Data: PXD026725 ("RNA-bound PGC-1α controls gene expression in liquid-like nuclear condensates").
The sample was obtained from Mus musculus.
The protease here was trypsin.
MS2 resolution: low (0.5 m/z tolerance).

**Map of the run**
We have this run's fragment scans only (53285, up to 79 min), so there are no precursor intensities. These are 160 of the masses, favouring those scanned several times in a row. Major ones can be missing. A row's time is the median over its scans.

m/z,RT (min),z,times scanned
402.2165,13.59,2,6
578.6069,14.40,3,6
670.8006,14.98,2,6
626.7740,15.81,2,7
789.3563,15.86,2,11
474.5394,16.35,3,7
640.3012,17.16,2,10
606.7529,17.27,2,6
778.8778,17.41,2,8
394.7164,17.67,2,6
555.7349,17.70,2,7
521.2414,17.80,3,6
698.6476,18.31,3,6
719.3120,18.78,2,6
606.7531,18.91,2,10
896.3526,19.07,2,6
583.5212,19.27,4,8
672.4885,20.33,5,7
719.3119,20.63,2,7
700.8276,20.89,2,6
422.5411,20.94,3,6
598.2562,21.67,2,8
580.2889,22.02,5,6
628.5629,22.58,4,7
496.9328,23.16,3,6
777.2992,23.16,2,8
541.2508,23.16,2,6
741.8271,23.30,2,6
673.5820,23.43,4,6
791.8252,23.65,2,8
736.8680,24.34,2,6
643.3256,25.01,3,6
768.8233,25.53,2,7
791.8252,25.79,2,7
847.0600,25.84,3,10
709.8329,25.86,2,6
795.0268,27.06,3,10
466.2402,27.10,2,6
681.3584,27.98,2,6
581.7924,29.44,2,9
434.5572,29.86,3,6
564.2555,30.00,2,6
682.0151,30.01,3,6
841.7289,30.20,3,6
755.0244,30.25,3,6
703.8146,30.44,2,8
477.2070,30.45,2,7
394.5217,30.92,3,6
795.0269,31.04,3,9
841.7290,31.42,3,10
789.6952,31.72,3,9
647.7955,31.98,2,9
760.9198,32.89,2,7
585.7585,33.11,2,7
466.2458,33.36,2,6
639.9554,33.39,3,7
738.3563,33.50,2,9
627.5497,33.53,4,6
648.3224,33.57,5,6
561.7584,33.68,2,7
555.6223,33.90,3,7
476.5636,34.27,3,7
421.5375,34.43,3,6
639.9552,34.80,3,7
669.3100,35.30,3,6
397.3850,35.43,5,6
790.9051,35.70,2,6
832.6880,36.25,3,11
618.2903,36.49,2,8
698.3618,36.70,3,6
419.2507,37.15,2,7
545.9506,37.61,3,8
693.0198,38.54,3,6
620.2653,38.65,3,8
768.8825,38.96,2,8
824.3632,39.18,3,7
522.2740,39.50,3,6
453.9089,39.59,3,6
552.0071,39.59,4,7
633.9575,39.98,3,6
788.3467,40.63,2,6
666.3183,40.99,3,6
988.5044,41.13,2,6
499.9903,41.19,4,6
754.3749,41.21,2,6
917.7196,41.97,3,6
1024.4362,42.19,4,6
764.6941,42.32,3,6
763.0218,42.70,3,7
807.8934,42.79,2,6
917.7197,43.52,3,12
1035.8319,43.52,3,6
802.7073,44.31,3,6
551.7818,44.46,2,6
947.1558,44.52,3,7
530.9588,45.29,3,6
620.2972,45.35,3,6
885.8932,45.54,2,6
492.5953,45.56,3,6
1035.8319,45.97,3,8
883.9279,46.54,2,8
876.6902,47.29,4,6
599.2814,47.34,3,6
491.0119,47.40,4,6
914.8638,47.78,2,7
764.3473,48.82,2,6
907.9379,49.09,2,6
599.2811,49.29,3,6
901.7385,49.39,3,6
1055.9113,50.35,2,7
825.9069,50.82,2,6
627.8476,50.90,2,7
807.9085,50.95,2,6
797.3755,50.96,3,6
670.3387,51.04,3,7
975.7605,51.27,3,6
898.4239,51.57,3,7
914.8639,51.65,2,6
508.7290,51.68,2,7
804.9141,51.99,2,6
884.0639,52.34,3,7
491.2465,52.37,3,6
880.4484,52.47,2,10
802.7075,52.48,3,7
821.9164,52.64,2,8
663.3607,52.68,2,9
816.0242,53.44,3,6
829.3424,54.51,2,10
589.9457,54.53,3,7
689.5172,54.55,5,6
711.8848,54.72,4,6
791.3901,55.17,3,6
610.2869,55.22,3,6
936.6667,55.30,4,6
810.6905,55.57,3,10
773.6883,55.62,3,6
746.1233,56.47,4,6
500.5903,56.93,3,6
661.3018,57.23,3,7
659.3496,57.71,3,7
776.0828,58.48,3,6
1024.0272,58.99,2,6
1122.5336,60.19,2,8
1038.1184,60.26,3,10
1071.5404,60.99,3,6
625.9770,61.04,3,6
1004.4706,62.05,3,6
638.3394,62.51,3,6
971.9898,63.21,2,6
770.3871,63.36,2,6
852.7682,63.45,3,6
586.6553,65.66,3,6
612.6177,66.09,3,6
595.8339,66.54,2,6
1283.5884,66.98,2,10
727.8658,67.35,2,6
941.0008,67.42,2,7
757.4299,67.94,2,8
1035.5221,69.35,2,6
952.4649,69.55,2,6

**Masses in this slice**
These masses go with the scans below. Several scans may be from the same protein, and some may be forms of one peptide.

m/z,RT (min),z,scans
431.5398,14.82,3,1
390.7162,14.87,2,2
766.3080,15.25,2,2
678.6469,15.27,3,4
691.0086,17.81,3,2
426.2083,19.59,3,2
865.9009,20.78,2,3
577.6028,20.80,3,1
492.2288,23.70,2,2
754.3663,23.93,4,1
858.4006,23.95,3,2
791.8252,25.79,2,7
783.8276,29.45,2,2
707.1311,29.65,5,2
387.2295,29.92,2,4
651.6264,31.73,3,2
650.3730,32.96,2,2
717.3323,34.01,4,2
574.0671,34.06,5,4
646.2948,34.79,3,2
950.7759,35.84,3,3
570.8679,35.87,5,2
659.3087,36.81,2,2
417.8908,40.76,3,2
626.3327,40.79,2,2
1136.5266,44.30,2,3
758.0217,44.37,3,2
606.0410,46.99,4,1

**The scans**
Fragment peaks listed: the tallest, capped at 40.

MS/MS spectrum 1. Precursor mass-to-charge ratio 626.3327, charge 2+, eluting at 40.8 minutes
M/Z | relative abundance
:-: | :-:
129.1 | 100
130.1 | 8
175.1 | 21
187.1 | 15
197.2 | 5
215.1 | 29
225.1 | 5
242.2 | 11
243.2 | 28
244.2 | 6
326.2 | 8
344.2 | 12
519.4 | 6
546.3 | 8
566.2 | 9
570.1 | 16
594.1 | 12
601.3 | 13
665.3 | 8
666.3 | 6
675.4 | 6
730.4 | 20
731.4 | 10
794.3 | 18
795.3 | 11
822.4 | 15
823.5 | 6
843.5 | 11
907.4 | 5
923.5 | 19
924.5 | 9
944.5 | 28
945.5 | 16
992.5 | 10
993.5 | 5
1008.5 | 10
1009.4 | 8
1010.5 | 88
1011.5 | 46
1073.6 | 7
Fragment matches:
| m/z | ion |
|---|---|
| 175.1 | y1 |
| 546.3 | y4 |
| 675.4 | y5 |
| 822.4 | y6 |
| 923.5 | y7 |
| 1010.5 | y8 |
| 570.1 | y9++ |
| 242.2 | b2 |
| 992.5 | y8-H2O |
| 225.1 | b2-NH3 |
| 823.5 | y6 13C |
| 924.5 | y7 13C |
| 1011.5 | y8 13C |
Call: LKSTFEELER
How sure: 0.99
Protein: Nexilin (Nexn, Q7TPW1)

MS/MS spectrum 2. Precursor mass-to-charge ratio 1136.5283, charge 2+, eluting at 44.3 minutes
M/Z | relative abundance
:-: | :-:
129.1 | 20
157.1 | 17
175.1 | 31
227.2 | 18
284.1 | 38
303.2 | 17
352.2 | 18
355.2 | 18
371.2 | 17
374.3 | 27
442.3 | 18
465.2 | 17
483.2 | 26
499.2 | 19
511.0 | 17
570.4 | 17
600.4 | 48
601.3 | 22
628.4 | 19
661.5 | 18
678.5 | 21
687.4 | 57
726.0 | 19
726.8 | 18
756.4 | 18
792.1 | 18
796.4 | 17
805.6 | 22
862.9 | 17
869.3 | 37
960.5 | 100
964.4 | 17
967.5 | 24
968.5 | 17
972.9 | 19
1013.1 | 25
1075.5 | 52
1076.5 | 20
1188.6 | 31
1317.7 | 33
Fragment matches:
| m/z | ion |
|---|---|
| 175.1 | y1 |
| 303.2 | y2 |
| 374.3 | y3 |
| 600.4 | y5 |
| 687.4 | y6 |
| 960.5 | y8 |
| 1075.5 | y9 |
| 1188.6 | y10 |
| 1317.7 | y11 |
| 972.9 | y17++ |
| 157.1 | y1-H2O |
| 601.3 | y5 13C |
| 1076.5 | y9 13C |
Call: [+42.0106]-TSPEGAQNKEIDC[+57.0215]LSPEAQR
How sure: 0.99
Protein: Leucine-rich repeat flightless-interacting protein 1 (Lrrfip1, Q3UZ39)

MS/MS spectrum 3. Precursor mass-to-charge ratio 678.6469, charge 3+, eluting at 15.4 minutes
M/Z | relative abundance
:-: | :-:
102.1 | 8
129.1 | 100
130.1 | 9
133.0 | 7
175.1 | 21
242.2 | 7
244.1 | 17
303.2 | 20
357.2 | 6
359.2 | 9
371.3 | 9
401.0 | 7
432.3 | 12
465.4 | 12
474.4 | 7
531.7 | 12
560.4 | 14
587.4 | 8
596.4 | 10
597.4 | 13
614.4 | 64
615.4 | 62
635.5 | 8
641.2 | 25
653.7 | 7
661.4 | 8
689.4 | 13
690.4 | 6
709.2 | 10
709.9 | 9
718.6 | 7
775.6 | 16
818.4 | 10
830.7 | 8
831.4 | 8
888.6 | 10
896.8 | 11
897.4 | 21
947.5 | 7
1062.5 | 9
Fragment matches: -
Call: unassigned

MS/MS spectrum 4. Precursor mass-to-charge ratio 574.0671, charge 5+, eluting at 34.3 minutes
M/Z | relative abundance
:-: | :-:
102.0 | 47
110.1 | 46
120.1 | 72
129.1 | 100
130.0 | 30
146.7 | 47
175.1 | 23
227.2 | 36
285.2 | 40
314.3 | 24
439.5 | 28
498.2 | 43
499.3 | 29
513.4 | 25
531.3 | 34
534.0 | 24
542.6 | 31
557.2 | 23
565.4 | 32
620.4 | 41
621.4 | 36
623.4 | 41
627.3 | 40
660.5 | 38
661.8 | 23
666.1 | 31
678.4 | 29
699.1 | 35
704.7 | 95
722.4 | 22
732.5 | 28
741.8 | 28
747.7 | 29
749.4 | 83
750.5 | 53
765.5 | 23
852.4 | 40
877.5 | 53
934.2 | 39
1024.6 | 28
Fragment matches:
| m/z | ion |
|---|---|
| 620.4 | y5 |
| 749.4 | y6 |
| 877.5 | y7 |
| 439.5 | y7++ |
| 1024.6 | y8 |
| 934.2 | y15++ |
| 623.4 | y15+++ |
| 666.1 | y16+++ |
| 704.7 | y17+++ |
| 747.7 | y18+++ |
| 285.2 | b2 |
| 498.2 | b4 |
| 627.3 | b5 |
| 314.3 | b5++ |
| 129.1 | y1-H2O |
| 732.5 | y6-NH3 |
| 110.1 | H immonium |
| 120.1 | F immonium |
Call: HM[+15.9949]VNEEDENQDRETVFKEYRPGK
How sure: 0.99
Protein: Nexilin (Nexn, Q7TPW1)

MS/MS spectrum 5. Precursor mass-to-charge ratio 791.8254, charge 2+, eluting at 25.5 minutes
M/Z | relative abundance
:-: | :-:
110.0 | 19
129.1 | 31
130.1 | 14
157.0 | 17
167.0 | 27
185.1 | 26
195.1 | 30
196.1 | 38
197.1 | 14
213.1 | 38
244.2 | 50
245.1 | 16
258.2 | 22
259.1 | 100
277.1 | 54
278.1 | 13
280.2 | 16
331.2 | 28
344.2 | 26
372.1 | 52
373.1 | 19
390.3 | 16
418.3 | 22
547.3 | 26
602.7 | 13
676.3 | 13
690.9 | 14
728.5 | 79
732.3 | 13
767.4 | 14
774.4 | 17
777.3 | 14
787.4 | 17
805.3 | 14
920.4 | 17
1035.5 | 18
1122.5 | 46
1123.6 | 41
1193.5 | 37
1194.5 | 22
Fragment matches:
| m/z | ion |
|---|---|
| 244.2 | y2 |
| 331.2 | y3 |
| 418.3 | y4 |
| 547.3 | y5 |
| 676.3 | y6 |
| 805.3 | y7 |
| 920.4 | y8 |
| 1035.5 | y9 |
| 1122.5 | y10 |
| 1193.5 | y11 |
| 277.1 | b2 |
| 390.3 | b3 |
| 129.1 | y1-H2O |
| 787.4 | y7-H2O |
| 259.1 | b2-H2O |
| 372.1 | b3-H2O |
| 373.1 | b3-H2O 13C |
| 1123.6 | y10 13C |
| 1194.5 | y11 13C |
Call: EM[+15.9949]LASDDEEESSPK
How sure: 0.99
Protein: Nexilin (Nexn, Q7TPW1)

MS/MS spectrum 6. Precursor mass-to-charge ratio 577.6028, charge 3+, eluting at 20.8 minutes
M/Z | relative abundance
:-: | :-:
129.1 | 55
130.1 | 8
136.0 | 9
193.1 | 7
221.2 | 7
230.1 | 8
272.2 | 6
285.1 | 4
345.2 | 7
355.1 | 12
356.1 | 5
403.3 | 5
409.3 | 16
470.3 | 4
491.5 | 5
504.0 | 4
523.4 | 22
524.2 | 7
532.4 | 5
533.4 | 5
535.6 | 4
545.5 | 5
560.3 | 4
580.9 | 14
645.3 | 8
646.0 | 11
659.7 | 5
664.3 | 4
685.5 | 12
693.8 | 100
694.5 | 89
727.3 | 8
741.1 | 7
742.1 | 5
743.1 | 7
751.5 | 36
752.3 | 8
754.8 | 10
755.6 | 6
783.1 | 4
Fragment matches:
| m/z | ion |
|---|---|
| 403.3 | y4 |
| 532.4 | y5 |
| 409.3 | y7++ |
| 523.4 | y9++ |
| 580.9 | y10++ |
| 645.3 | y11++ |
| 751.5 | y13++ |
| 230.1 | b2 |
| 345.2 | b3 |
| 693.8 | y12++ or b12++ |
Call: TKDPEDLDREEGNGR
How sure: 0.99
Protein: Nexilin (Nexn, Q7TPW1)

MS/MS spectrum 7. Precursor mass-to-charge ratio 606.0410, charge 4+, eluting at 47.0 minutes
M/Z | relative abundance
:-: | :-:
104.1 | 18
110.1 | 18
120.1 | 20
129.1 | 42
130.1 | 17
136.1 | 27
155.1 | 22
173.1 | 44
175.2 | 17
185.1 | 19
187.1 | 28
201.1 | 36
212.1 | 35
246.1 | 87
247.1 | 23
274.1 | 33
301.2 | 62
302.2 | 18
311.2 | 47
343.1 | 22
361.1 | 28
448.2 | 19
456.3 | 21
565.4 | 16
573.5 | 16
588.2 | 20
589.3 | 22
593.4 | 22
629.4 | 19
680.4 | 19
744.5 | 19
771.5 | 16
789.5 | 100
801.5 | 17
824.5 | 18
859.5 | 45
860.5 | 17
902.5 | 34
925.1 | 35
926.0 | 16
Fragment matches:
| m/z | ion |
|---|---|
| 301.2 | y3 |
| 448.2 | y4 |
| 801.5 | y7 |
| 629.4 | y11++ |
| 744.5 | y13++ |
| 859.5 | y15++ |
| 925.1 | y16++ |
| 274.1 | b2 |
| 361.1 | b3 |
| 129.1 | y1-H2O |
| 187.1 | y2-NH3 |
| 343.1 | b3-H2O |
| 246.1 | a2 |
| 573.5 | b5 or y15+++ |
| 104.1 | M immonium |
| 110.1 | H immonium |
| 120.1 | F immonium |
Call: C[+57.0215]LSLVMDDETEAKKESHFPGK
How sure: 0.90
Protein: Nexilin (Nexn, Q7TPW1)

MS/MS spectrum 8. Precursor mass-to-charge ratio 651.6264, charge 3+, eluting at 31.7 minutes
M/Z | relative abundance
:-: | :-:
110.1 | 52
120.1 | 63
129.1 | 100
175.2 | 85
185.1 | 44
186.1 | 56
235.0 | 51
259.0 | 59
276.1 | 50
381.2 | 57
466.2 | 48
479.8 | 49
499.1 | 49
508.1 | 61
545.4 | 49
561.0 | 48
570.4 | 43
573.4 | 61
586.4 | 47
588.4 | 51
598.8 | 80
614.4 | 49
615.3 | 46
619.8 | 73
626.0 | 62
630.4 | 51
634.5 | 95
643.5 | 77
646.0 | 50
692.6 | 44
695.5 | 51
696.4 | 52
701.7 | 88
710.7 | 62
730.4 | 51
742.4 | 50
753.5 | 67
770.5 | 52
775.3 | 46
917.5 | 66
Fragment matches:
| m/z | ion |
|---|---|
| 276.1 | y2 |
| 614.4 | y5 |
| 917.5 | y8 |
| 588.4 | y10++ |
| 129.1 | y1-H2O |
Call: EM[+15.9949]LASDDEEESSPKIEK
How sure: 0.90
Protein: Nexilin (Nexn, Q7TPW1)

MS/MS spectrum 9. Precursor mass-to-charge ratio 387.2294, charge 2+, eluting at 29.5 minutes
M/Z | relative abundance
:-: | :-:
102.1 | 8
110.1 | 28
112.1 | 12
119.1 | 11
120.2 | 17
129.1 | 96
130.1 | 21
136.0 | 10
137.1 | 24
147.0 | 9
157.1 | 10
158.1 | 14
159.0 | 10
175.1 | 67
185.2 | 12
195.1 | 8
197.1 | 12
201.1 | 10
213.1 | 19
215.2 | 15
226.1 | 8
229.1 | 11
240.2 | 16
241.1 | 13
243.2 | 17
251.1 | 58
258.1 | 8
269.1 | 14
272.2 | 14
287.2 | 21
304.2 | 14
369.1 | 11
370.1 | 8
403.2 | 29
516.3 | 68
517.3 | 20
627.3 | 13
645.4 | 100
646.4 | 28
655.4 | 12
Fragment matches:
| m/z | ion |
|---|---|
| 147.0 | y1 |
| 645.4 | y6 |
| 627.3 | b6 |
| 129.1 | y1-H2O |
| 258.1 | y2-H2O |
| 240.2 | b2-NH3 |
| 229.1 | a2 |
| 646.4 | y6 13C |
Call: QKIAGEK
How sure: 0.50
Next best: KEALGQK, probability 0.05; other, probability 0.45
Another sequence also explains some of the peaks.
Protein: Zinc finger protein 354B (Znf354b, Q9QXT9), if the peptide is right

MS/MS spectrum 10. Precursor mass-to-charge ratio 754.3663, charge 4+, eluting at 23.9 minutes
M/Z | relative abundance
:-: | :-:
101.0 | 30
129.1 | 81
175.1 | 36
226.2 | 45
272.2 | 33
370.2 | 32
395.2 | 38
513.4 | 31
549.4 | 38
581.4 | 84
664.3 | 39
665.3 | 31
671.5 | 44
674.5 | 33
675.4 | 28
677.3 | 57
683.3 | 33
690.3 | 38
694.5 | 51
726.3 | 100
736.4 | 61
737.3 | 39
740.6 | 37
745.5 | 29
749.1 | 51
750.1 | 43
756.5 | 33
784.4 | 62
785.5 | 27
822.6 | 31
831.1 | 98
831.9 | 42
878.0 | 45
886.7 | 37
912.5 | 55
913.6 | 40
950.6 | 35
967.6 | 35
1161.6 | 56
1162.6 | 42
Fragment matches:
| m/z | ion |
|---|---|
| 175.1 | y1 |
| 549.4 | y4 |
| 664.3 | y5 |
| 950.6 | y8 |
| 1161.6 | y10 |
| 581.4 | y10++ |
| 822.6 | y14++ |
| 886.7 | y15++ |
| 671.5 | b6 |
| 784.4 | b7 |
| 912.5 | b8 |
| 129.1 | a2 |
| 785.5 | b7 13C |
| 913.6 | b8 13C |
| 1162.6 | y10 13C |
Call: VGQRETLQNSEQEQPKPNTGKDC[+57.0215]VDR via the M+1 peak
How sure: 0.90
Protein: Leucine-rich repeat flightless-interacting protein 1 (Lrrfip1, Q3UZ39)

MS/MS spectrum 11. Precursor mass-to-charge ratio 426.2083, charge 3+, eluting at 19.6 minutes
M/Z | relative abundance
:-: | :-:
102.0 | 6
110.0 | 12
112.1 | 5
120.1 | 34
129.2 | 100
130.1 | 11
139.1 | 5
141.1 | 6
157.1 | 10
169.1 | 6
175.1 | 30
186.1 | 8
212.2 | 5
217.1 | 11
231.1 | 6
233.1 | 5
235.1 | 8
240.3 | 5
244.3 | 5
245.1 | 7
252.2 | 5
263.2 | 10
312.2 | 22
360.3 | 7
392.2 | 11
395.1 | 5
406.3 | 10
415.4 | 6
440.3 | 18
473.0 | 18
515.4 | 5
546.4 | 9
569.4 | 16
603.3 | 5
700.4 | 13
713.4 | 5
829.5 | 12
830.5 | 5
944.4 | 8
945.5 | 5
Fragment matches:
| m/z | ion |
|---|---|
| 175.1 | y1 |
| 312.2 | y2 |
| 440.3 | y3 |
| 569.4 | y4 |
| 700.4 | y5 |
| 829.5 | y6 |
| 415.4 | y6++ |
| 944.4 | y7 |
| 473.0 | y7++ |
| 546.4 | y8++ |
| 186.1 | b2 |
| 157.1 | y1-H2O |
| 406.3 | y6-H2O++ |
| 169.1 | b2-NH3 |
| 110.0 | H immonium |
| 120.1 | F immonium |
| 830.5 | y6 13C |
| 945.5 | y7 13C |
Call: GKFDEMEKHR
How sure: 0.99
Protein: Nexilin (Nexn, Q7TPW1)

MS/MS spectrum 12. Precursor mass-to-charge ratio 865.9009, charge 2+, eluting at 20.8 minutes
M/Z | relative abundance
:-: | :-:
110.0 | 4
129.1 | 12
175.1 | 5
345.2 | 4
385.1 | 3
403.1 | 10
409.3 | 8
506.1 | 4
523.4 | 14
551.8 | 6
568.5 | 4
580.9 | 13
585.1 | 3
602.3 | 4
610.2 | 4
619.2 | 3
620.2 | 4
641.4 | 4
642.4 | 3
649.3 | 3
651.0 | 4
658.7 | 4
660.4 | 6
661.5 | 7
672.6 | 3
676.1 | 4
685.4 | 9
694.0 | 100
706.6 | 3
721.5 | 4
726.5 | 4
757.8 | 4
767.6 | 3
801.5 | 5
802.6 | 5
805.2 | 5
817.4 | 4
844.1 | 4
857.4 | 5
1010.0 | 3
The same neutral mass as scan 6, in a different charge state and at about the same time. Shared peaks include scan 6's b3, y4, y7++, y9++ and y10++.
Fragment matches:
| m/z | ion |
|---|---|
| 175.1 | y1 |
| 403.1 | y4 |
| 817.4 | y7 |
| 409.3 | y7++ |
| 523.4 | y9++ |
| 580.9 | y10++ |
| 694.0 | y12++ |
| 345.2 | b3 |
| 385.1 | y4-H2O |
Call: TKDPEDLDREEGNGR
How sure: 0.99
Protein: Nexilin (Nexn, Q7TPW1)

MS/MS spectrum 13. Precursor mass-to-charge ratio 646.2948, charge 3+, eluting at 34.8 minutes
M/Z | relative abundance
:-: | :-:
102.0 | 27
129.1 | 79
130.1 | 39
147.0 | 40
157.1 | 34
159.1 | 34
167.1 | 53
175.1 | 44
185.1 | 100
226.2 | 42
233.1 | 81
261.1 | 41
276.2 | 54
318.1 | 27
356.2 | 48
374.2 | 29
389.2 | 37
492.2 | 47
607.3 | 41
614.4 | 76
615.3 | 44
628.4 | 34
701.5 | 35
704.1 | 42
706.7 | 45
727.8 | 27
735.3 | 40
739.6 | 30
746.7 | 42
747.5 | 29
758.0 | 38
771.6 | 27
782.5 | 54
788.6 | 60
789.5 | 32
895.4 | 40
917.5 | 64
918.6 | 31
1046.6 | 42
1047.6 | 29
Relative to scan 8, this peptide measures about 15.99 Da lighter. Recurring here: that scan's y2, y5 and y8.
Fragment matches:
| m/z | ion |
|---|---|
| 147.0 | y1 |
| 276.2 | y2 |
| 389.2 | y3 |
| 614.4 | y5 |
| 701.5 | y6 |
| 788.6 | y7 |
| 917.5 | y8 |
| 1046.6 | y9 |
| 746.7 | y13++ |
| 782.5 | y14++ |
| 261.1 | b2 |
| 374.2 | b3 |
| 129.1 | y1-H2O |
| 771.6 | y7-NH3 |
| 356.2 | b3-H2O |
| 102.0 | a1 |
| 233.1 | a2 |
| 789.5 | y7 13C |
| 918.6 | y8 13C |
| 1047.6 | y9 13C |
Call: EMLASDDEEESSPKIEK
How sure: 0.99
Protein: Nexilin (Nexn, Q7TPW1)

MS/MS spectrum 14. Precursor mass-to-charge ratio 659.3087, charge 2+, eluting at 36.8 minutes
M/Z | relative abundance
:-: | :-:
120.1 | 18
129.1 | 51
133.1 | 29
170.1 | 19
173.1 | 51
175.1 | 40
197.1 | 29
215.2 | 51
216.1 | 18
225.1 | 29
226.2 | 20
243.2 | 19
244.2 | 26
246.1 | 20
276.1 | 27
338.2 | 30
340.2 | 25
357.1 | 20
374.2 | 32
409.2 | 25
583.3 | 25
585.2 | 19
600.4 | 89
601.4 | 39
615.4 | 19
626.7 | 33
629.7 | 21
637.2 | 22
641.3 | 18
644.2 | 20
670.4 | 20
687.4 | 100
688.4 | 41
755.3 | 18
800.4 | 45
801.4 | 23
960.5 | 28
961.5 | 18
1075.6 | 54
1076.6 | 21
Compared with scan 2, the neutral mass is about 954.44 Da lighter. The peaks in common include that scan's y1, y3, y5, y6, y8 and y9.
Fragment matches:
| m/z | ion |
|---|---|
| 175.1 | y1 |
| 374.2 | y3 |
| 600.4 | y5 |
| 687.4 | y6 |
| 800.4 | y7 |
| 960.5 | y8 |
| 1075.6 | y9 |
| 243.2 | b2 |
| 357.1 | y3-NH3 |
| 583.3 | y5-NH3 |
| 670.4 | y6-NH3 |
| 225.1 | b2-H2O |
| 340.2 | b3-H2O |
| 215.2 | a2 |
| 601.4 | y5 13C |
| 688.4 | y6 13C |
| 801.4 | y7 13C |
| 961.5 | y8 13C |
| 1076.6 | y9 13C |
Call: EIDC[+57.0215]LSPEAQR
How sure: 0.99
Protein: Leucine-rich repeat flightless-interacting protein 1 (Lrrfip1, Q3UZ39)

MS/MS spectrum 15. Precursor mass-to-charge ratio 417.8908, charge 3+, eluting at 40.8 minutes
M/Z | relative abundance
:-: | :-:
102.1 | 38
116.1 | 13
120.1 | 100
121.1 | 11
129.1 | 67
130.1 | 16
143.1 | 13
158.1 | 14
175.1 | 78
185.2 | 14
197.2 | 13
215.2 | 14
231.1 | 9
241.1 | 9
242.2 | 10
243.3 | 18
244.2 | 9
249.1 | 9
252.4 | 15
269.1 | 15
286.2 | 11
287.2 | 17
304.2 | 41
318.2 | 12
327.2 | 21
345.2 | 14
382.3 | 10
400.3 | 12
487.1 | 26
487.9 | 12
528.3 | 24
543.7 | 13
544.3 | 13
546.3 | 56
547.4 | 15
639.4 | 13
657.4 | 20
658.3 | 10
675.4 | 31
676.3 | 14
The same neutral mass as scan 1, at another charge and at about the same time. The peaks in common include that scan's b2, y1, y4 and y5.
Fragment matches:
| m/z | ion |
|---|---|
| 175.1 | y1 |
| 304.2 | y2 |
| 546.3 | y4 |
| 675.4 | y5 |
| 242.2 | b2 |
| 286.2 | y2-H2O |
| 287.2 | y2-NH3 |
| 400.3 | y3-NH3 |
| 528.3 | y4-H2O |
| 120.1 | F immonium |
| 547.4 | y4 13C |
| 676.3 | y5 13C |
Call: LKSTFEELER
How sure: 0.98
Protein: Nexilin (Nexn, Q7TPW1)

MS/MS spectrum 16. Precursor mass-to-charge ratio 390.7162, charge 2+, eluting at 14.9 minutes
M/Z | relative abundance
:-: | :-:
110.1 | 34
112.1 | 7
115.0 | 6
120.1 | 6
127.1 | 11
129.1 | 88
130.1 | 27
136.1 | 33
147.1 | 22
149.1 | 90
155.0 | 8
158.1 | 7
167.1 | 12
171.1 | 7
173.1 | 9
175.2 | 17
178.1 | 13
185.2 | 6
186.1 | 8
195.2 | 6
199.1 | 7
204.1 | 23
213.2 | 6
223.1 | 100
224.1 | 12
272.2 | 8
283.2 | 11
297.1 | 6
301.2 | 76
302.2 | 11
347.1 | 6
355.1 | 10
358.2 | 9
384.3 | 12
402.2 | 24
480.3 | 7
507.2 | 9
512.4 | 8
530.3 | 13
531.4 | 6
Fragment matches:
| m/z | ion |
|---|---|
| 147.1 | y1 |
| 204.1 | y2 |
| 301.2 | y3 |
| 402.2 | y4 |
| 530.3 | y5 |
| 480.3 | b4 |
| 129.1 | y1-H2O |
| 186.1 | y2-H2O |
| 283.2 | y3-H2O |
| 512.4 | y5-H2O |
| 223.1 | a2 |
| 136.1 | Y immonium |
| 531.4 | y5 13C |
Call: SYKTPGK
How sure: 0.98
Protein: Nexilin (Nexn, Q7TPW1)

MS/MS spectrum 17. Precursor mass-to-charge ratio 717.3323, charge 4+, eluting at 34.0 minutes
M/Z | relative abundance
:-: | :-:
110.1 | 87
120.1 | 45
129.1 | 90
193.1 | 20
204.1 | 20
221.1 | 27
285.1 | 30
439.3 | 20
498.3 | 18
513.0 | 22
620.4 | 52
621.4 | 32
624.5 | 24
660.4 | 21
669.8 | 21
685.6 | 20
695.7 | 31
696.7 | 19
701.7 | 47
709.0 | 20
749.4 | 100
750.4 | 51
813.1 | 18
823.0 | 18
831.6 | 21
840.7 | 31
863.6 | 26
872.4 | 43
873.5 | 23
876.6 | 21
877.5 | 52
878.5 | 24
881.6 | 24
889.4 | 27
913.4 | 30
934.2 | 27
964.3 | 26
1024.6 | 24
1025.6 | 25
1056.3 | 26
Same neutral mass as scan 4, at another charge and at about the same time. The peaks in common include that scan's b2, b4, y5, y6, y7, y8 and y15++.
Fragment matches:
| m/z | ion |
|---|---|
| 204.1 | y2 |
| 620.4 | y5 |
| 749.4 | y6 |
| 877.5 | y7 |
| 1024.6 | y8 |
| 513.0 | y8++ |
| 934.2 | y15++ |
| 1056.3 | y17++ |
| 285.1 | b2 |
| 498.3 | b4 |
| 872.4 | b14++ |
| 129.1 | y1-H2O |
| 863.6 | b14-H2O++ |
| 439.3 | y4-H2O or y7++ |
| 813.1 | y13++ or b13-H2O++ |
| 913.4 | b15-NH3++ or b15-H2O++ |
| 110.1 | H immonium |
| 120.1 | F immonium |
| 750.4 | y6 13C |
| 878.5 | y7 13C |
Call: HM[+15.9949]VNEEDENQDRETVFKEYRPGK
How sure: 0.99
Protein: Nexilin (Nexn, Q7TPW1)

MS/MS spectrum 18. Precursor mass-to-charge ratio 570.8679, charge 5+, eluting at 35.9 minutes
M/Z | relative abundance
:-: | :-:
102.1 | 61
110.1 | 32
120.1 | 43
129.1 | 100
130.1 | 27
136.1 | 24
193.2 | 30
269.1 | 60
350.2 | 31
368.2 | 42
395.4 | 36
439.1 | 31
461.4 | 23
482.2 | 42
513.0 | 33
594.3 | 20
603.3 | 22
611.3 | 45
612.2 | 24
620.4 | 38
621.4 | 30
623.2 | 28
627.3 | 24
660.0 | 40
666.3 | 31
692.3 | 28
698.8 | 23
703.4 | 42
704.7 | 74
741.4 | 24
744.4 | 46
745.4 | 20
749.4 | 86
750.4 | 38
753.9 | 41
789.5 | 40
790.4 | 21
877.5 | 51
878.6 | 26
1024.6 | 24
Compared with scan 4, this peptide measures about 16.00 Da lighter. Recurring here: that scan's y5, y6, y7, y8, y15+++, y16+++ and y17+++. Moved by the same mass: that scan's b2 to 269.1, b4 to 482.2, b5 to 611.3.
Fragment matches:
| m/z | ion |
|---|---|
| 620.4 | y5 |
| 749.4 | y6 |
| 877.5 | y7 |
| 1024.6 | y8 |
| 513.0 | y8++ |
| 623.2 | y15+++ |
| 666.3 | y16+++ |
| 704.7 | y17+++ |
| 269.1 | b2 |
| 368.2 | b3 |
| 482.2 | b4 |
| 611.3 | b5 |
| 744.4 | b18+++ |
| 129.1 | y1-H2O |
| 603.3 | y5-NH3 |
| 350.2 | b3-H2O |
| 594.3 | b5-NH3 |
| 110.1 | H immonium |
| 120.1 | F immonium |
| 136.1 | Y immonium |
| 612.2 | b5 13C |
| 750.4 | y6 13C |
| 878.6 | y7 13C |
Call: HMVNEEDENQDRETVFKEYRPGK
How sure: 0.99
Protein: Nexilin (Nexn, Q7TPW1)

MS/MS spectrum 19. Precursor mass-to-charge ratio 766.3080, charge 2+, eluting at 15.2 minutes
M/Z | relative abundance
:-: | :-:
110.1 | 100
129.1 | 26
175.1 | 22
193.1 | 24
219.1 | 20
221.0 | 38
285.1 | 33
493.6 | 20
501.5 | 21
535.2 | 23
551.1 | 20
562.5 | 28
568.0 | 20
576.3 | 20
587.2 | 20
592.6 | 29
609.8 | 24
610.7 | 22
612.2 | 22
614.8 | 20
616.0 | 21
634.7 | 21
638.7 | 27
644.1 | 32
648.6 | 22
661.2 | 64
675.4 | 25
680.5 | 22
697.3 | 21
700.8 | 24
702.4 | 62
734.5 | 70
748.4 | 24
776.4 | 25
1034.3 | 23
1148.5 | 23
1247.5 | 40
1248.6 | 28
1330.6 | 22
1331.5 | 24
Fragment matches:
| m/z | ion |
|---|---|
| 175.1 | y1 |
| 661.2 | y5 |
| 776.4 | y6 |
| 1034.3 | y8 |
| 1148.5 | y9 |
| 1247.5 | y10 |
| 285.1 | b2 |
| 1248.6 | y10 13C |
Call: HM[+15.9949]VNEEDENQDR
How sure: 0.99
Protein: Nexilin (Nexn, Q7TPW1)

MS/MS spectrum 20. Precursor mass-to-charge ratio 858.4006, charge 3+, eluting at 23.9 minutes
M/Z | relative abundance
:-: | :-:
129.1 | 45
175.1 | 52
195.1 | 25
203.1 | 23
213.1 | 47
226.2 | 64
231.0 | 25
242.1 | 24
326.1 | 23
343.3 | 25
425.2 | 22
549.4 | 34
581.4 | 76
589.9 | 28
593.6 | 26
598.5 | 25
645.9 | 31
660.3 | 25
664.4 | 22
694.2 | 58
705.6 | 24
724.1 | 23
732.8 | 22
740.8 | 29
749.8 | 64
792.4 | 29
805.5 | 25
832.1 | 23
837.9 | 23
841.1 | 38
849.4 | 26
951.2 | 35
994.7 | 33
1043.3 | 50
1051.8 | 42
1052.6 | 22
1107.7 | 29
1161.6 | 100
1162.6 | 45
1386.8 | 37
Fragment matches:
| m/z | ion |
|---|---|
| 175.1 | y1 |
| 195.1 | y3++ |
| 549.4 | y4 |
| 664.4 | y5 |
| 792.4 | y6 |
| 849.4 | y7 |
| 1161.6 | y10 |
| 581.4 | y10++ |
| 1386.8 | y12 |
| 694.2 | y12++ |
| 951.2 | y16++ |
| 994.7 | y17++ |
| 1051.8 | y18++ |
| 231.0 | b2 |
| 213.1 | b2-H2O |
| 326.1 | b3-H2O |
| 203.1 | a2 |
| 1162.6 | y10 13C |
Call: ETLQNSEQEQPKPNTGKDC[+57.0215]VDR
How sure: 0.99
Protein: Leucine-rich repeat flightless-interacting protein 1 (Lrrfip1, Q3UZ39)

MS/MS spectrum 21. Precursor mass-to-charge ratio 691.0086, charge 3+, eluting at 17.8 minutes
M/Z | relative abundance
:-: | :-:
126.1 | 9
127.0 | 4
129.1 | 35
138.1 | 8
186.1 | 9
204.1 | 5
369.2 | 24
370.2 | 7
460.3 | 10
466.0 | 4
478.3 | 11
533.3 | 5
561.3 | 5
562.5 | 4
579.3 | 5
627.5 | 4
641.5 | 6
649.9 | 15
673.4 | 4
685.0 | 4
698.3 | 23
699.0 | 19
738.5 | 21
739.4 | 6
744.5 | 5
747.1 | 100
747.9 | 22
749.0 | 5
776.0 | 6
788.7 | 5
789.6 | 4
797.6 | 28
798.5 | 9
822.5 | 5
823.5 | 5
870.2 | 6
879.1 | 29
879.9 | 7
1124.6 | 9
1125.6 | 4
Fragment matches:
| m/z | ion |
|---|---|
| 369.2 | y3 |
| 627.5 | y5 |
| 649.9 | y11++ |
| 698.3 | y12++ |
| 466.0 | y12+++ |
| 747.1 | y13++ |
| 797.6 | y14++ |
| 879.1 | y15++ |
| 478.3 | b4 |
| 579.3 | b5 |
| 822.5 | y7-H2O |
| 823.5 | y7-NH3 |
| 561.3 | b5-H2O |
| 685.0 | precursor-H2O+++ |
| 370.2 | y3 13C |
Call: EGKYTPPPHHSGREEPRP
How sure: 0.99
Protein: NADH dehydrogenase [ubiquinone] iron-sulfur protein 5 (Ndufs5, Q99LY9)

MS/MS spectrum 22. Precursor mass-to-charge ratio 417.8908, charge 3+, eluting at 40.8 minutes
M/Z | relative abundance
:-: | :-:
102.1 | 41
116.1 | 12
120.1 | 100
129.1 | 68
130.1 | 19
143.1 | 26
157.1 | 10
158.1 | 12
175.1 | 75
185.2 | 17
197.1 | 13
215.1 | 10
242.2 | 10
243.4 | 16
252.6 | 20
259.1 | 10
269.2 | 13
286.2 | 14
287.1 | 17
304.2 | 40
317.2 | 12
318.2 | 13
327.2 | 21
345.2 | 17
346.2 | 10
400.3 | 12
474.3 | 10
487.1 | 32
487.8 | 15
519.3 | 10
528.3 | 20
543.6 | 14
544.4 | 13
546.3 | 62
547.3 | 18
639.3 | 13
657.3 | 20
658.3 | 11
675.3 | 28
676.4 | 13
The same precursor as scan 15 and at about the same time. Recurring here: that scan's b2, y1, y2, y4 and y5.
Fragment matches:
| m/z | ion |
|---|---|
| 175.1 | y1 |
| 304.2 | y2 |
| 546.3 | y4 |
| 675.3 | y5 |
| 242.2 | b2 |
| 157.1 | y1-H2O |
| 158.1 | y1-NH3 |
| 286.2 | y2-H2O |
| 287.1 | y2-NH3 |
| 400.3 | y3-NH3 |
| 528.3 | y4-H2O |
| 120.1 | F immonium |
| 547.3 | y4 13C |
| 676.4 | y5 13C |
Call: LKSTFEELER
How sure: 0.98
Protein: Nexilin (Nexn, Q7TPW1)

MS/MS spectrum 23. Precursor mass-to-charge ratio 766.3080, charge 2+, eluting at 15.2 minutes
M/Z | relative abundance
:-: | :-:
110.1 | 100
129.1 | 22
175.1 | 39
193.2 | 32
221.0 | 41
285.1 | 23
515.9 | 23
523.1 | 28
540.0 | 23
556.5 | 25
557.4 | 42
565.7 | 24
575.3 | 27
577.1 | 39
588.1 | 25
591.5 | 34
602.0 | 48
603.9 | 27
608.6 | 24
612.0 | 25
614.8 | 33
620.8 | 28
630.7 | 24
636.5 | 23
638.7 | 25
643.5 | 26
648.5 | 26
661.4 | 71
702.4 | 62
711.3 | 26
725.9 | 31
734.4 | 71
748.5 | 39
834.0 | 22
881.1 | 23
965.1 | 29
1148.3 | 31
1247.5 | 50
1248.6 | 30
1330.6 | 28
The same precursor as scan 19 and at about the same time. The peaks in common include that scan's b2, y1, y5, y9 and y10.
Fragment matches:
| m/z | ion |
|---|---|
| 175.1 | y1 |
| 661.4 | y5 |
| 1148.3 | y9 |
| 1247.5 | y10 |
| 285.1 | b2 |
| 565.7 | y9-H2O++ |
| 1248.6 | y10 13C |
Call: HM[+15.9949]VNEEDENQDR
How sure: 0.90
Protein: Nexilin (Nexn, Q7TPW1)

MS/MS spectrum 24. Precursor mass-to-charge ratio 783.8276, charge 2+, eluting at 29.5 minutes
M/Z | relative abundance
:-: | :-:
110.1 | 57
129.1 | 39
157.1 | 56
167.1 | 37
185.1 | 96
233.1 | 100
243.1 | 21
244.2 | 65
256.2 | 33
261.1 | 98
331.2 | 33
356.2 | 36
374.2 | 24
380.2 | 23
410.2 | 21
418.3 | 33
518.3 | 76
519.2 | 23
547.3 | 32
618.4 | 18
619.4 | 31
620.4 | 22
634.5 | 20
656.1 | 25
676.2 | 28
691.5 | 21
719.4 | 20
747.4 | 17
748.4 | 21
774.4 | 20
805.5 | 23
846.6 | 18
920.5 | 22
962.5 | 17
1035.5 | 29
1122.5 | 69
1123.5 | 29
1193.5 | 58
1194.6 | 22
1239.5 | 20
Relative to scan 5, this peptide measures about 16.00 Da lighter. Recurring here: scan 5's y4, y5, y6, y7, y8, y9, y10 and y11. Moved by the same mass: scan 5's b2 to 261.1, b3 to 374.2.
Fragment matches:
| m/z | ion |
|---|---|
| 244.2 | y2 |
| 331.2 | y3 |
| 418.3 | y4 |
| 547.3 | y5 |
| 676.2 | y6 |
| 805.5 | y7 |
| 920.5 | y8 |
| 1035.5 | y9 |
| 518.3 | y9++ |
| 1122.5 | y10 |
| 1193.5 | y11 |
| 719.4 | y13++ |
| 261.1 | b2 |
| 374.2 | b3 |
| 129.1 | y1-H2O |
| 243.1 | b2-H2O |
| 356.2 | b3-H2O |
| 233.1 | a2 |
| 1123.5 | y10 13C |
| 1194.6 | y11 13C |
Call: EMLASDDEEESSPK
How sure: 0.99
Protein: Nexilin (Nexn, Q7TPW1)

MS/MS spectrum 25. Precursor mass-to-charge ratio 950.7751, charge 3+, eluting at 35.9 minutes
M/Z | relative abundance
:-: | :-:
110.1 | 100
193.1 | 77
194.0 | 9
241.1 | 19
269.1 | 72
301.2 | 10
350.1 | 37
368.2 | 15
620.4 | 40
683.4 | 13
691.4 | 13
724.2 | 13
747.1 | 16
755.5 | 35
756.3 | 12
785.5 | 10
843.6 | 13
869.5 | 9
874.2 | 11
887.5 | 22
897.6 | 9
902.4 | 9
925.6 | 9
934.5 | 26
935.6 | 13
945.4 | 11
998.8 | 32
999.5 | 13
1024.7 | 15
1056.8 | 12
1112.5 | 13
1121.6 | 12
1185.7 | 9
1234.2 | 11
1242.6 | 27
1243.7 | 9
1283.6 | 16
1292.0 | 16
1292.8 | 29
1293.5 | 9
The same neutral mass as scan 18, in a different charge state and at about the same time. Recurring here: that scan's b2, b3, y5 and y8.
Fragment matches:
| m/z | ion |
|---|---|
| 301.2 | y3 |
| 620.4 | y5 |
| 1024.7 | y8 |
| 755.5 | y12++ |
| 998.8 | y16++ |
| 1292.0 | y21++ |
| 269.1 | b2 |
| 368.2 | b3 |
| 902.4 | b22+++ |
| 350.1 | b3-H2O |
| 241.1 | a2 |
| 110.1 | H immonium |
Call: HMVNEEDENQDRETVFKEYRPGK
How sure: 0.90
Protein: Nexilin (Nexn, Q7TPW1)

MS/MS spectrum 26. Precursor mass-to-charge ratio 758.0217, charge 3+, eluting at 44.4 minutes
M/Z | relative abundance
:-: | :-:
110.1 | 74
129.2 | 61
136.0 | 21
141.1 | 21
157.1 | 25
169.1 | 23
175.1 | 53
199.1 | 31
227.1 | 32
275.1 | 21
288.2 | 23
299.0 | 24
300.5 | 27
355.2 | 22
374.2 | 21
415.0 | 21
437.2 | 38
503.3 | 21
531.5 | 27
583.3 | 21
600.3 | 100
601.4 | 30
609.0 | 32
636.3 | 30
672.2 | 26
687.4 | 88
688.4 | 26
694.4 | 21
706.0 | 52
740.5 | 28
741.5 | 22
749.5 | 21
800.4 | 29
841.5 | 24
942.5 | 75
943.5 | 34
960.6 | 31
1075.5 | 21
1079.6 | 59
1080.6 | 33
Same neutral mass as scan 2, at another charge and at about the same time. Shared peaks include that scan's y1, y3, y5, y6, y8 and y9.
Fragment matches:
| m/z | ion |
|---|---|
| 175.1 | y1 |
| 374.2 | y3 |
| 503.3 | y4 |
| 600.3 | y5 |
| 687.4 | y6 |
| 800.4 | y7 |
| 960.6 | y8 |
| 1075.5 | y9 |
| 157.1 | y1-H2O |
| 583.3 | y5-NH3 |
| 601.4 | y5 13C |
| 688.4 | y6 13C |
Call: [+42.0106]-TSPEGAQNKEIDC[+57.0215]LSPEAQR
How sure: 0.90
Protein: Leucine-rich repeat flightless-interacting protein 1 (Lrrfip1, Q3UZ39)

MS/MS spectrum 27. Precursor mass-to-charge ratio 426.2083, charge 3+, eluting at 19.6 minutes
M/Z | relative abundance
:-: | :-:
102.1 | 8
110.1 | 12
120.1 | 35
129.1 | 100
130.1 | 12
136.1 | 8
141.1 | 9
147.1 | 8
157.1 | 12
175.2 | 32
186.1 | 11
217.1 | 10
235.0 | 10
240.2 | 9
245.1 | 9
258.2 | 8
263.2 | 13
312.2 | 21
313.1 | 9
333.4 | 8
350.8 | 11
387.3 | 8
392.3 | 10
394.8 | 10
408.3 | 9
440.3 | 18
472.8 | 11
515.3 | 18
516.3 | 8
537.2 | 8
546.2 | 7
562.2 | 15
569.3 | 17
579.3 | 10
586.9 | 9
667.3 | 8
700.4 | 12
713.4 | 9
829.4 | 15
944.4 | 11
The same precursor as scan 11 and at about the same time. Recurring here: scan 11's y2, y3, y4, y5, y6, y7, y7++ and y8++.
Fragment matches:
| m/z | ion |
|---|---|
| 175.2 | y1 |
| 312.2 | y2 |
| 440.3 | y3 |
| 569.3 | y4 |
| 700.4 | y5 |
| 350.8 | y5++ |
| 829.4 | y6 |
| 944.4 | y7 |
| 472.8 | y7++ |
| 546.2 | y8++ |
| 186.1 | b2 |
| 537.2 | y8-H2O++ |
| 157.1 | y1-H2O or y2++ |
| 110.1 | H immonium |
| 120.1 | F immonium |
Call: GKFDEMEKHR
How sure: 0.99
Protein: Nexilin (Nexn, Q7TPW1)

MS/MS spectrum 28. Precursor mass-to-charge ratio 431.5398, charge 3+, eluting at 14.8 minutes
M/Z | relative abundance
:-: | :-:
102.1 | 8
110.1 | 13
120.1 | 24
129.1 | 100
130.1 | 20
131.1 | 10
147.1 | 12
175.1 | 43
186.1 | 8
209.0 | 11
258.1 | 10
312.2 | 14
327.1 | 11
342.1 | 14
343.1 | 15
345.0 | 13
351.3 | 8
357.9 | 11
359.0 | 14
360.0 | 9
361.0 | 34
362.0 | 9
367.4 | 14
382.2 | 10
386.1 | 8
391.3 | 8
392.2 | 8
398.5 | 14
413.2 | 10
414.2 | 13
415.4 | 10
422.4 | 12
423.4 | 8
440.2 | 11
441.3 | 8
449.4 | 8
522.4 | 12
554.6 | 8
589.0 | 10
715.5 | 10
Relative to scan 11, this peptide measures about 15.99 Da heavier. Recurring here: scan 11's b2, y1, y2 and y3. Moved by the same mass, divided by the ion's charge: that scan's y8++ to 554.6.
Fragment matches:
| m/z | ion |
|---|---|
| 175.1 | y1 |
| 312.2 | y2 |
| 440.2 | y3 |
| 359.0 | y5++ |
| 554.6 | y8++ |
| 186.1 | b2 |
| 110.1 | H immonium |
| 120.1 | F immonium |
Call: GKFDEM[+15.9949]EKHR
How sure: 0.99
Protein: Nexilin (Nexn, Q7TPW1)

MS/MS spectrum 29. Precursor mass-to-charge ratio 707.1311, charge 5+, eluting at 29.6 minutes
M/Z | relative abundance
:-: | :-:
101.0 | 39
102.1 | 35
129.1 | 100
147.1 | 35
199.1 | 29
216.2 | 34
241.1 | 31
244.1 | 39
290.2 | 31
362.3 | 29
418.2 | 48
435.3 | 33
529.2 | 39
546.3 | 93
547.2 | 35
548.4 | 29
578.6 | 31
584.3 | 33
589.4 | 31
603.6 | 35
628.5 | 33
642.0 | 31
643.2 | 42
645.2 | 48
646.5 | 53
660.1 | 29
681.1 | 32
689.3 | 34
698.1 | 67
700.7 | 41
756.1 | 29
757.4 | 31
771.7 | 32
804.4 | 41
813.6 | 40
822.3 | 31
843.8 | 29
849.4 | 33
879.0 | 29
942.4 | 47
Fragment matches:
| m/z | ion |
|---|---|
| 147.1 | y1 |
| 362.3 | y3 |
| 589.4 | y5 |
| 813.6 | y7 |
| 942.4 | y8 |
| 290.2 | b2 |
| 418.2 | b3 |
| 546.3 | b4 |
| 645.2 | b5 |
| 129.1 | y1-H2O |
| 547.2 | b4 13C |
Call: C[+57.0215]EQQVQSQDQENTSDLKNSEQIESHKVTNK
How sure: 0.90
Protein: Leucine-rich repeat flightless-interacting protein 1 (Lrrfip1, Q3UZ39)

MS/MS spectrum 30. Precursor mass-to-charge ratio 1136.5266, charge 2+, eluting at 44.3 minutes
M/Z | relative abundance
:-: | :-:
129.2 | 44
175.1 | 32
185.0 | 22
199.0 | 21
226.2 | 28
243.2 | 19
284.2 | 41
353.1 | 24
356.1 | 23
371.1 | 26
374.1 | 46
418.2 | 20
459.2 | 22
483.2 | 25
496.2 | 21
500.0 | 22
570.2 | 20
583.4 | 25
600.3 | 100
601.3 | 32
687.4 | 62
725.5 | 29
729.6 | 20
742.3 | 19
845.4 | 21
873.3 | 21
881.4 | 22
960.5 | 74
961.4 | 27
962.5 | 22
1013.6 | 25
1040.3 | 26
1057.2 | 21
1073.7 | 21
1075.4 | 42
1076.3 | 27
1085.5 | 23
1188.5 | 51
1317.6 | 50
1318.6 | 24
The same precursor as scan 2 and at about the same time. Recurring here: that scan's y1, y3, y5, y6, y8, y9, y10 and y11.
Fragment matches:
| m/z | ion |
|---|---|
| 175.1 | y1 |
| 374.1 | y3 |
| 600.3 | y5 |
| 687.4 | y6 |
| 960.5 | y8 |
| 1075.4 | y9 |
| 1188.5 | y10 |
| 1317.6 | y11 |
| 496.2 | b5-H2O |
| 601.3 | y5 13C |
| 961.4 | y8 13C |
| 1076.3 | y9 13C |
| 1318.6 | y11 13C |
Call: [+42.0106]-TSPEGAQNKEIDC[+57.0215]LSPEAQR
How sure: 0.90
Protein: Leucine-rich repeat flightless-interacting protein 1 (Lrrfip1, Q3UZ39)

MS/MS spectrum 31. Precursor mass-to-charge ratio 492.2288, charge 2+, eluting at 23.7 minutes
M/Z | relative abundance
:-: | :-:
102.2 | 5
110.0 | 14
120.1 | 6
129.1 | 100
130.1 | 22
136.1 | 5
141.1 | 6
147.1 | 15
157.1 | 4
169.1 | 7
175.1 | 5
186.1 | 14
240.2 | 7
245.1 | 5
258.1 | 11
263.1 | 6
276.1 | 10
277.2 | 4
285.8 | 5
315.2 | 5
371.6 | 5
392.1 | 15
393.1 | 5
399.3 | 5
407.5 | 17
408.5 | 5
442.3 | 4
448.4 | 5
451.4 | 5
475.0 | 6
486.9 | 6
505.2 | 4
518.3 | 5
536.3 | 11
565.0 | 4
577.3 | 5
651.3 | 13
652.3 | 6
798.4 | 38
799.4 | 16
Against scan 11, this peptide measures about 293.16 Da lighter. The peaks in common include scan 11's b2. Shifted by that mass: scan 11's y3 to 147.1 (y1 here), y4 to 276.1 (y2 here), y6 to 536.3 (y4 here), y7 to 651.3 (y5 here).
Fragment matches:
| m/z | ion |
|---|---|
| 147.1 | y1 |
| 276.1 | y2 |
| 536.3 | y4 |
| 651.3 | y5 |
| 798.4 | y6 |
| 186.1 | b2 |
| 448.4 | b4 |
| 577.3 | b5 |
| 129.1 | y1-H2O |
| 258.1 | y2-H2O |
| 518.3 | y4-H2O |
| 169.1 | b2-NH3 |
| 315.2 | b3-H2O |
| 120.1 | F immonium |
| 652.3 | y5 13C |
| 799.4 | y6 13C |
Call: GKFDEMEK
How sure: 0.99
Protein: Nexilin (Nexn, Q7TPW1)

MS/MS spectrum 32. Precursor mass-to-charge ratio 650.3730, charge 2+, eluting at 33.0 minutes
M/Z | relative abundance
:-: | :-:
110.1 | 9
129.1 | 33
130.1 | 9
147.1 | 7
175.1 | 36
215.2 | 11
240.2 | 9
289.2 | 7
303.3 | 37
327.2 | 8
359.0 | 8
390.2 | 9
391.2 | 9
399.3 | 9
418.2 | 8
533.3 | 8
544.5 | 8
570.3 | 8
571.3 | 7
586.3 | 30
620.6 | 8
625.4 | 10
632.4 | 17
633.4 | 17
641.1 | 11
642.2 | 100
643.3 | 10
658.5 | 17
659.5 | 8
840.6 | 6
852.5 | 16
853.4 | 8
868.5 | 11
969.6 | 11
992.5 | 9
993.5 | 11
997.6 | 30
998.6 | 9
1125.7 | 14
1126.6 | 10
Fragment matches:
| m/z | ion |
|---|---|
| 175.1 | y1 |
| 303.3 | y2 |
| 658.5 | y5 |
| 399.3 | b3 |
| 868.5 | b7 |
| 997.6 | b8 |
| 1125.7 | b9 |
| 625.4 | b5-NH3 |
| 129.1 | a1 |
| 840.6 | a7 |
| 969.6 | a8 |
| 659.5 | y5 13C |
| 998.6 | b8 13C |
Call: RIEQDLLEKR
How sure: 0.99
Protein: Nexilin (Nexn, Q7TPW1)

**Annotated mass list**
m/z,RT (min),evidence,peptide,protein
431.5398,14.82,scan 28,GKFDEM[+15.9949]EKHR,Nexn
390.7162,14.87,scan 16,SYKTPGK,Nexn
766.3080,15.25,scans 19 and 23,HM[+15.9949]VNEEDENQDR,Nexn
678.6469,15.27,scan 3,unlabelled,-
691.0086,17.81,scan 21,EGKYTPPPHHSGREEPRP,Ndufs5
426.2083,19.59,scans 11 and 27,GKFDEMEKHR,Nexn
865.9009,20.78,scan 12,TKDPEDLDREEGNGR,Nexn
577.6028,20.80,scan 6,TKDPEDLDREEGNGR,Nexn
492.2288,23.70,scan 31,GKFDEMEK,Nexn
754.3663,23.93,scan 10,VGQRETLQNSEQEQPKPNTGKDC[+57.0215]VDR via the M+1 peak,Lrrfip1
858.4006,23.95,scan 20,ETLQNSEQEQPKPNTGKDC[+57.0215]VDR,Lrrfip1
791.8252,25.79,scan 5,EM[+15.9949]LASDDEEESSPK,Nexn
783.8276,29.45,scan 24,EMLASDDEEESSPK,Nexn
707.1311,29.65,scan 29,C[+57.0215]EQQVQSQDQENTSDLKNSEQIESHKVTNK,Lrrfip1
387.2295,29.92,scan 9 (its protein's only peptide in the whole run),QKIAGEK (only a guess),"Znf354b, if the peptide is right (rests on one peptide)"
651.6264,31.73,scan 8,EM[+15.9949]LASDDEEESSPKIEK,Nexn
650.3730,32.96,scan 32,RIEQDLLEKR,Nexn
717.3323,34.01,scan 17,HM[+15.9949]VNEEDENQDRETVFKEYRPGK,Nexn
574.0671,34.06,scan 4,HM[+15.9949]VNEEDENQDRETVFKEYRPGK,Nexn
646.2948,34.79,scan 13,EMLASDDEEESSPKIEK,Nexn
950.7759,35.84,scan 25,HMVNEEDENQDRETVFKEYRPGK,Nexn
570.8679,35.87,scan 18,HMVNEEDENQDRETVFKEYRPGK,Nexn
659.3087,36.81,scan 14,EIDC[+57.0215]LSPEAQR,Lrrfip1
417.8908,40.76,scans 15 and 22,LKSTFEELER,Nexn
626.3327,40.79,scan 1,LKSTFEELER,Nexn
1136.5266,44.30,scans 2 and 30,[+42.0106]-TSPEGAQNKEIDC[+57.0215]LSPEAQR,Lrrfip1
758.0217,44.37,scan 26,[+42.0106]-TSPEGAQNKEIDC[+57.0215]LSPEAQR,Lrrfip1
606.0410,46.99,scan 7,C[+57.0215]LSLVMDDETEAKKESHFPGK,Nexn

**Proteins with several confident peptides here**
- Scans 1, 4, 5, 6, 7, 8, 11, 12, 13, 15, 16, 17, 18, 19, 22, 23, 24, 25, 27, 28, 31 and 32: 11 peptides of Nexilin (Nexn, Q7TPW1). These scans cover residues 12-28, 40-49, 64-73, 114-135, 157-187 and 218-240 of its 607 residues.
- Scans 2, 10, 14, 20, 26, 29 and 30: 5 peptides of Leucine-rich repeat flightless-interacting protein 1 (Lrrfip1, Q3UZ39). These scans cover residues 2-21, 256-281 and 311-340 of its 729 residues.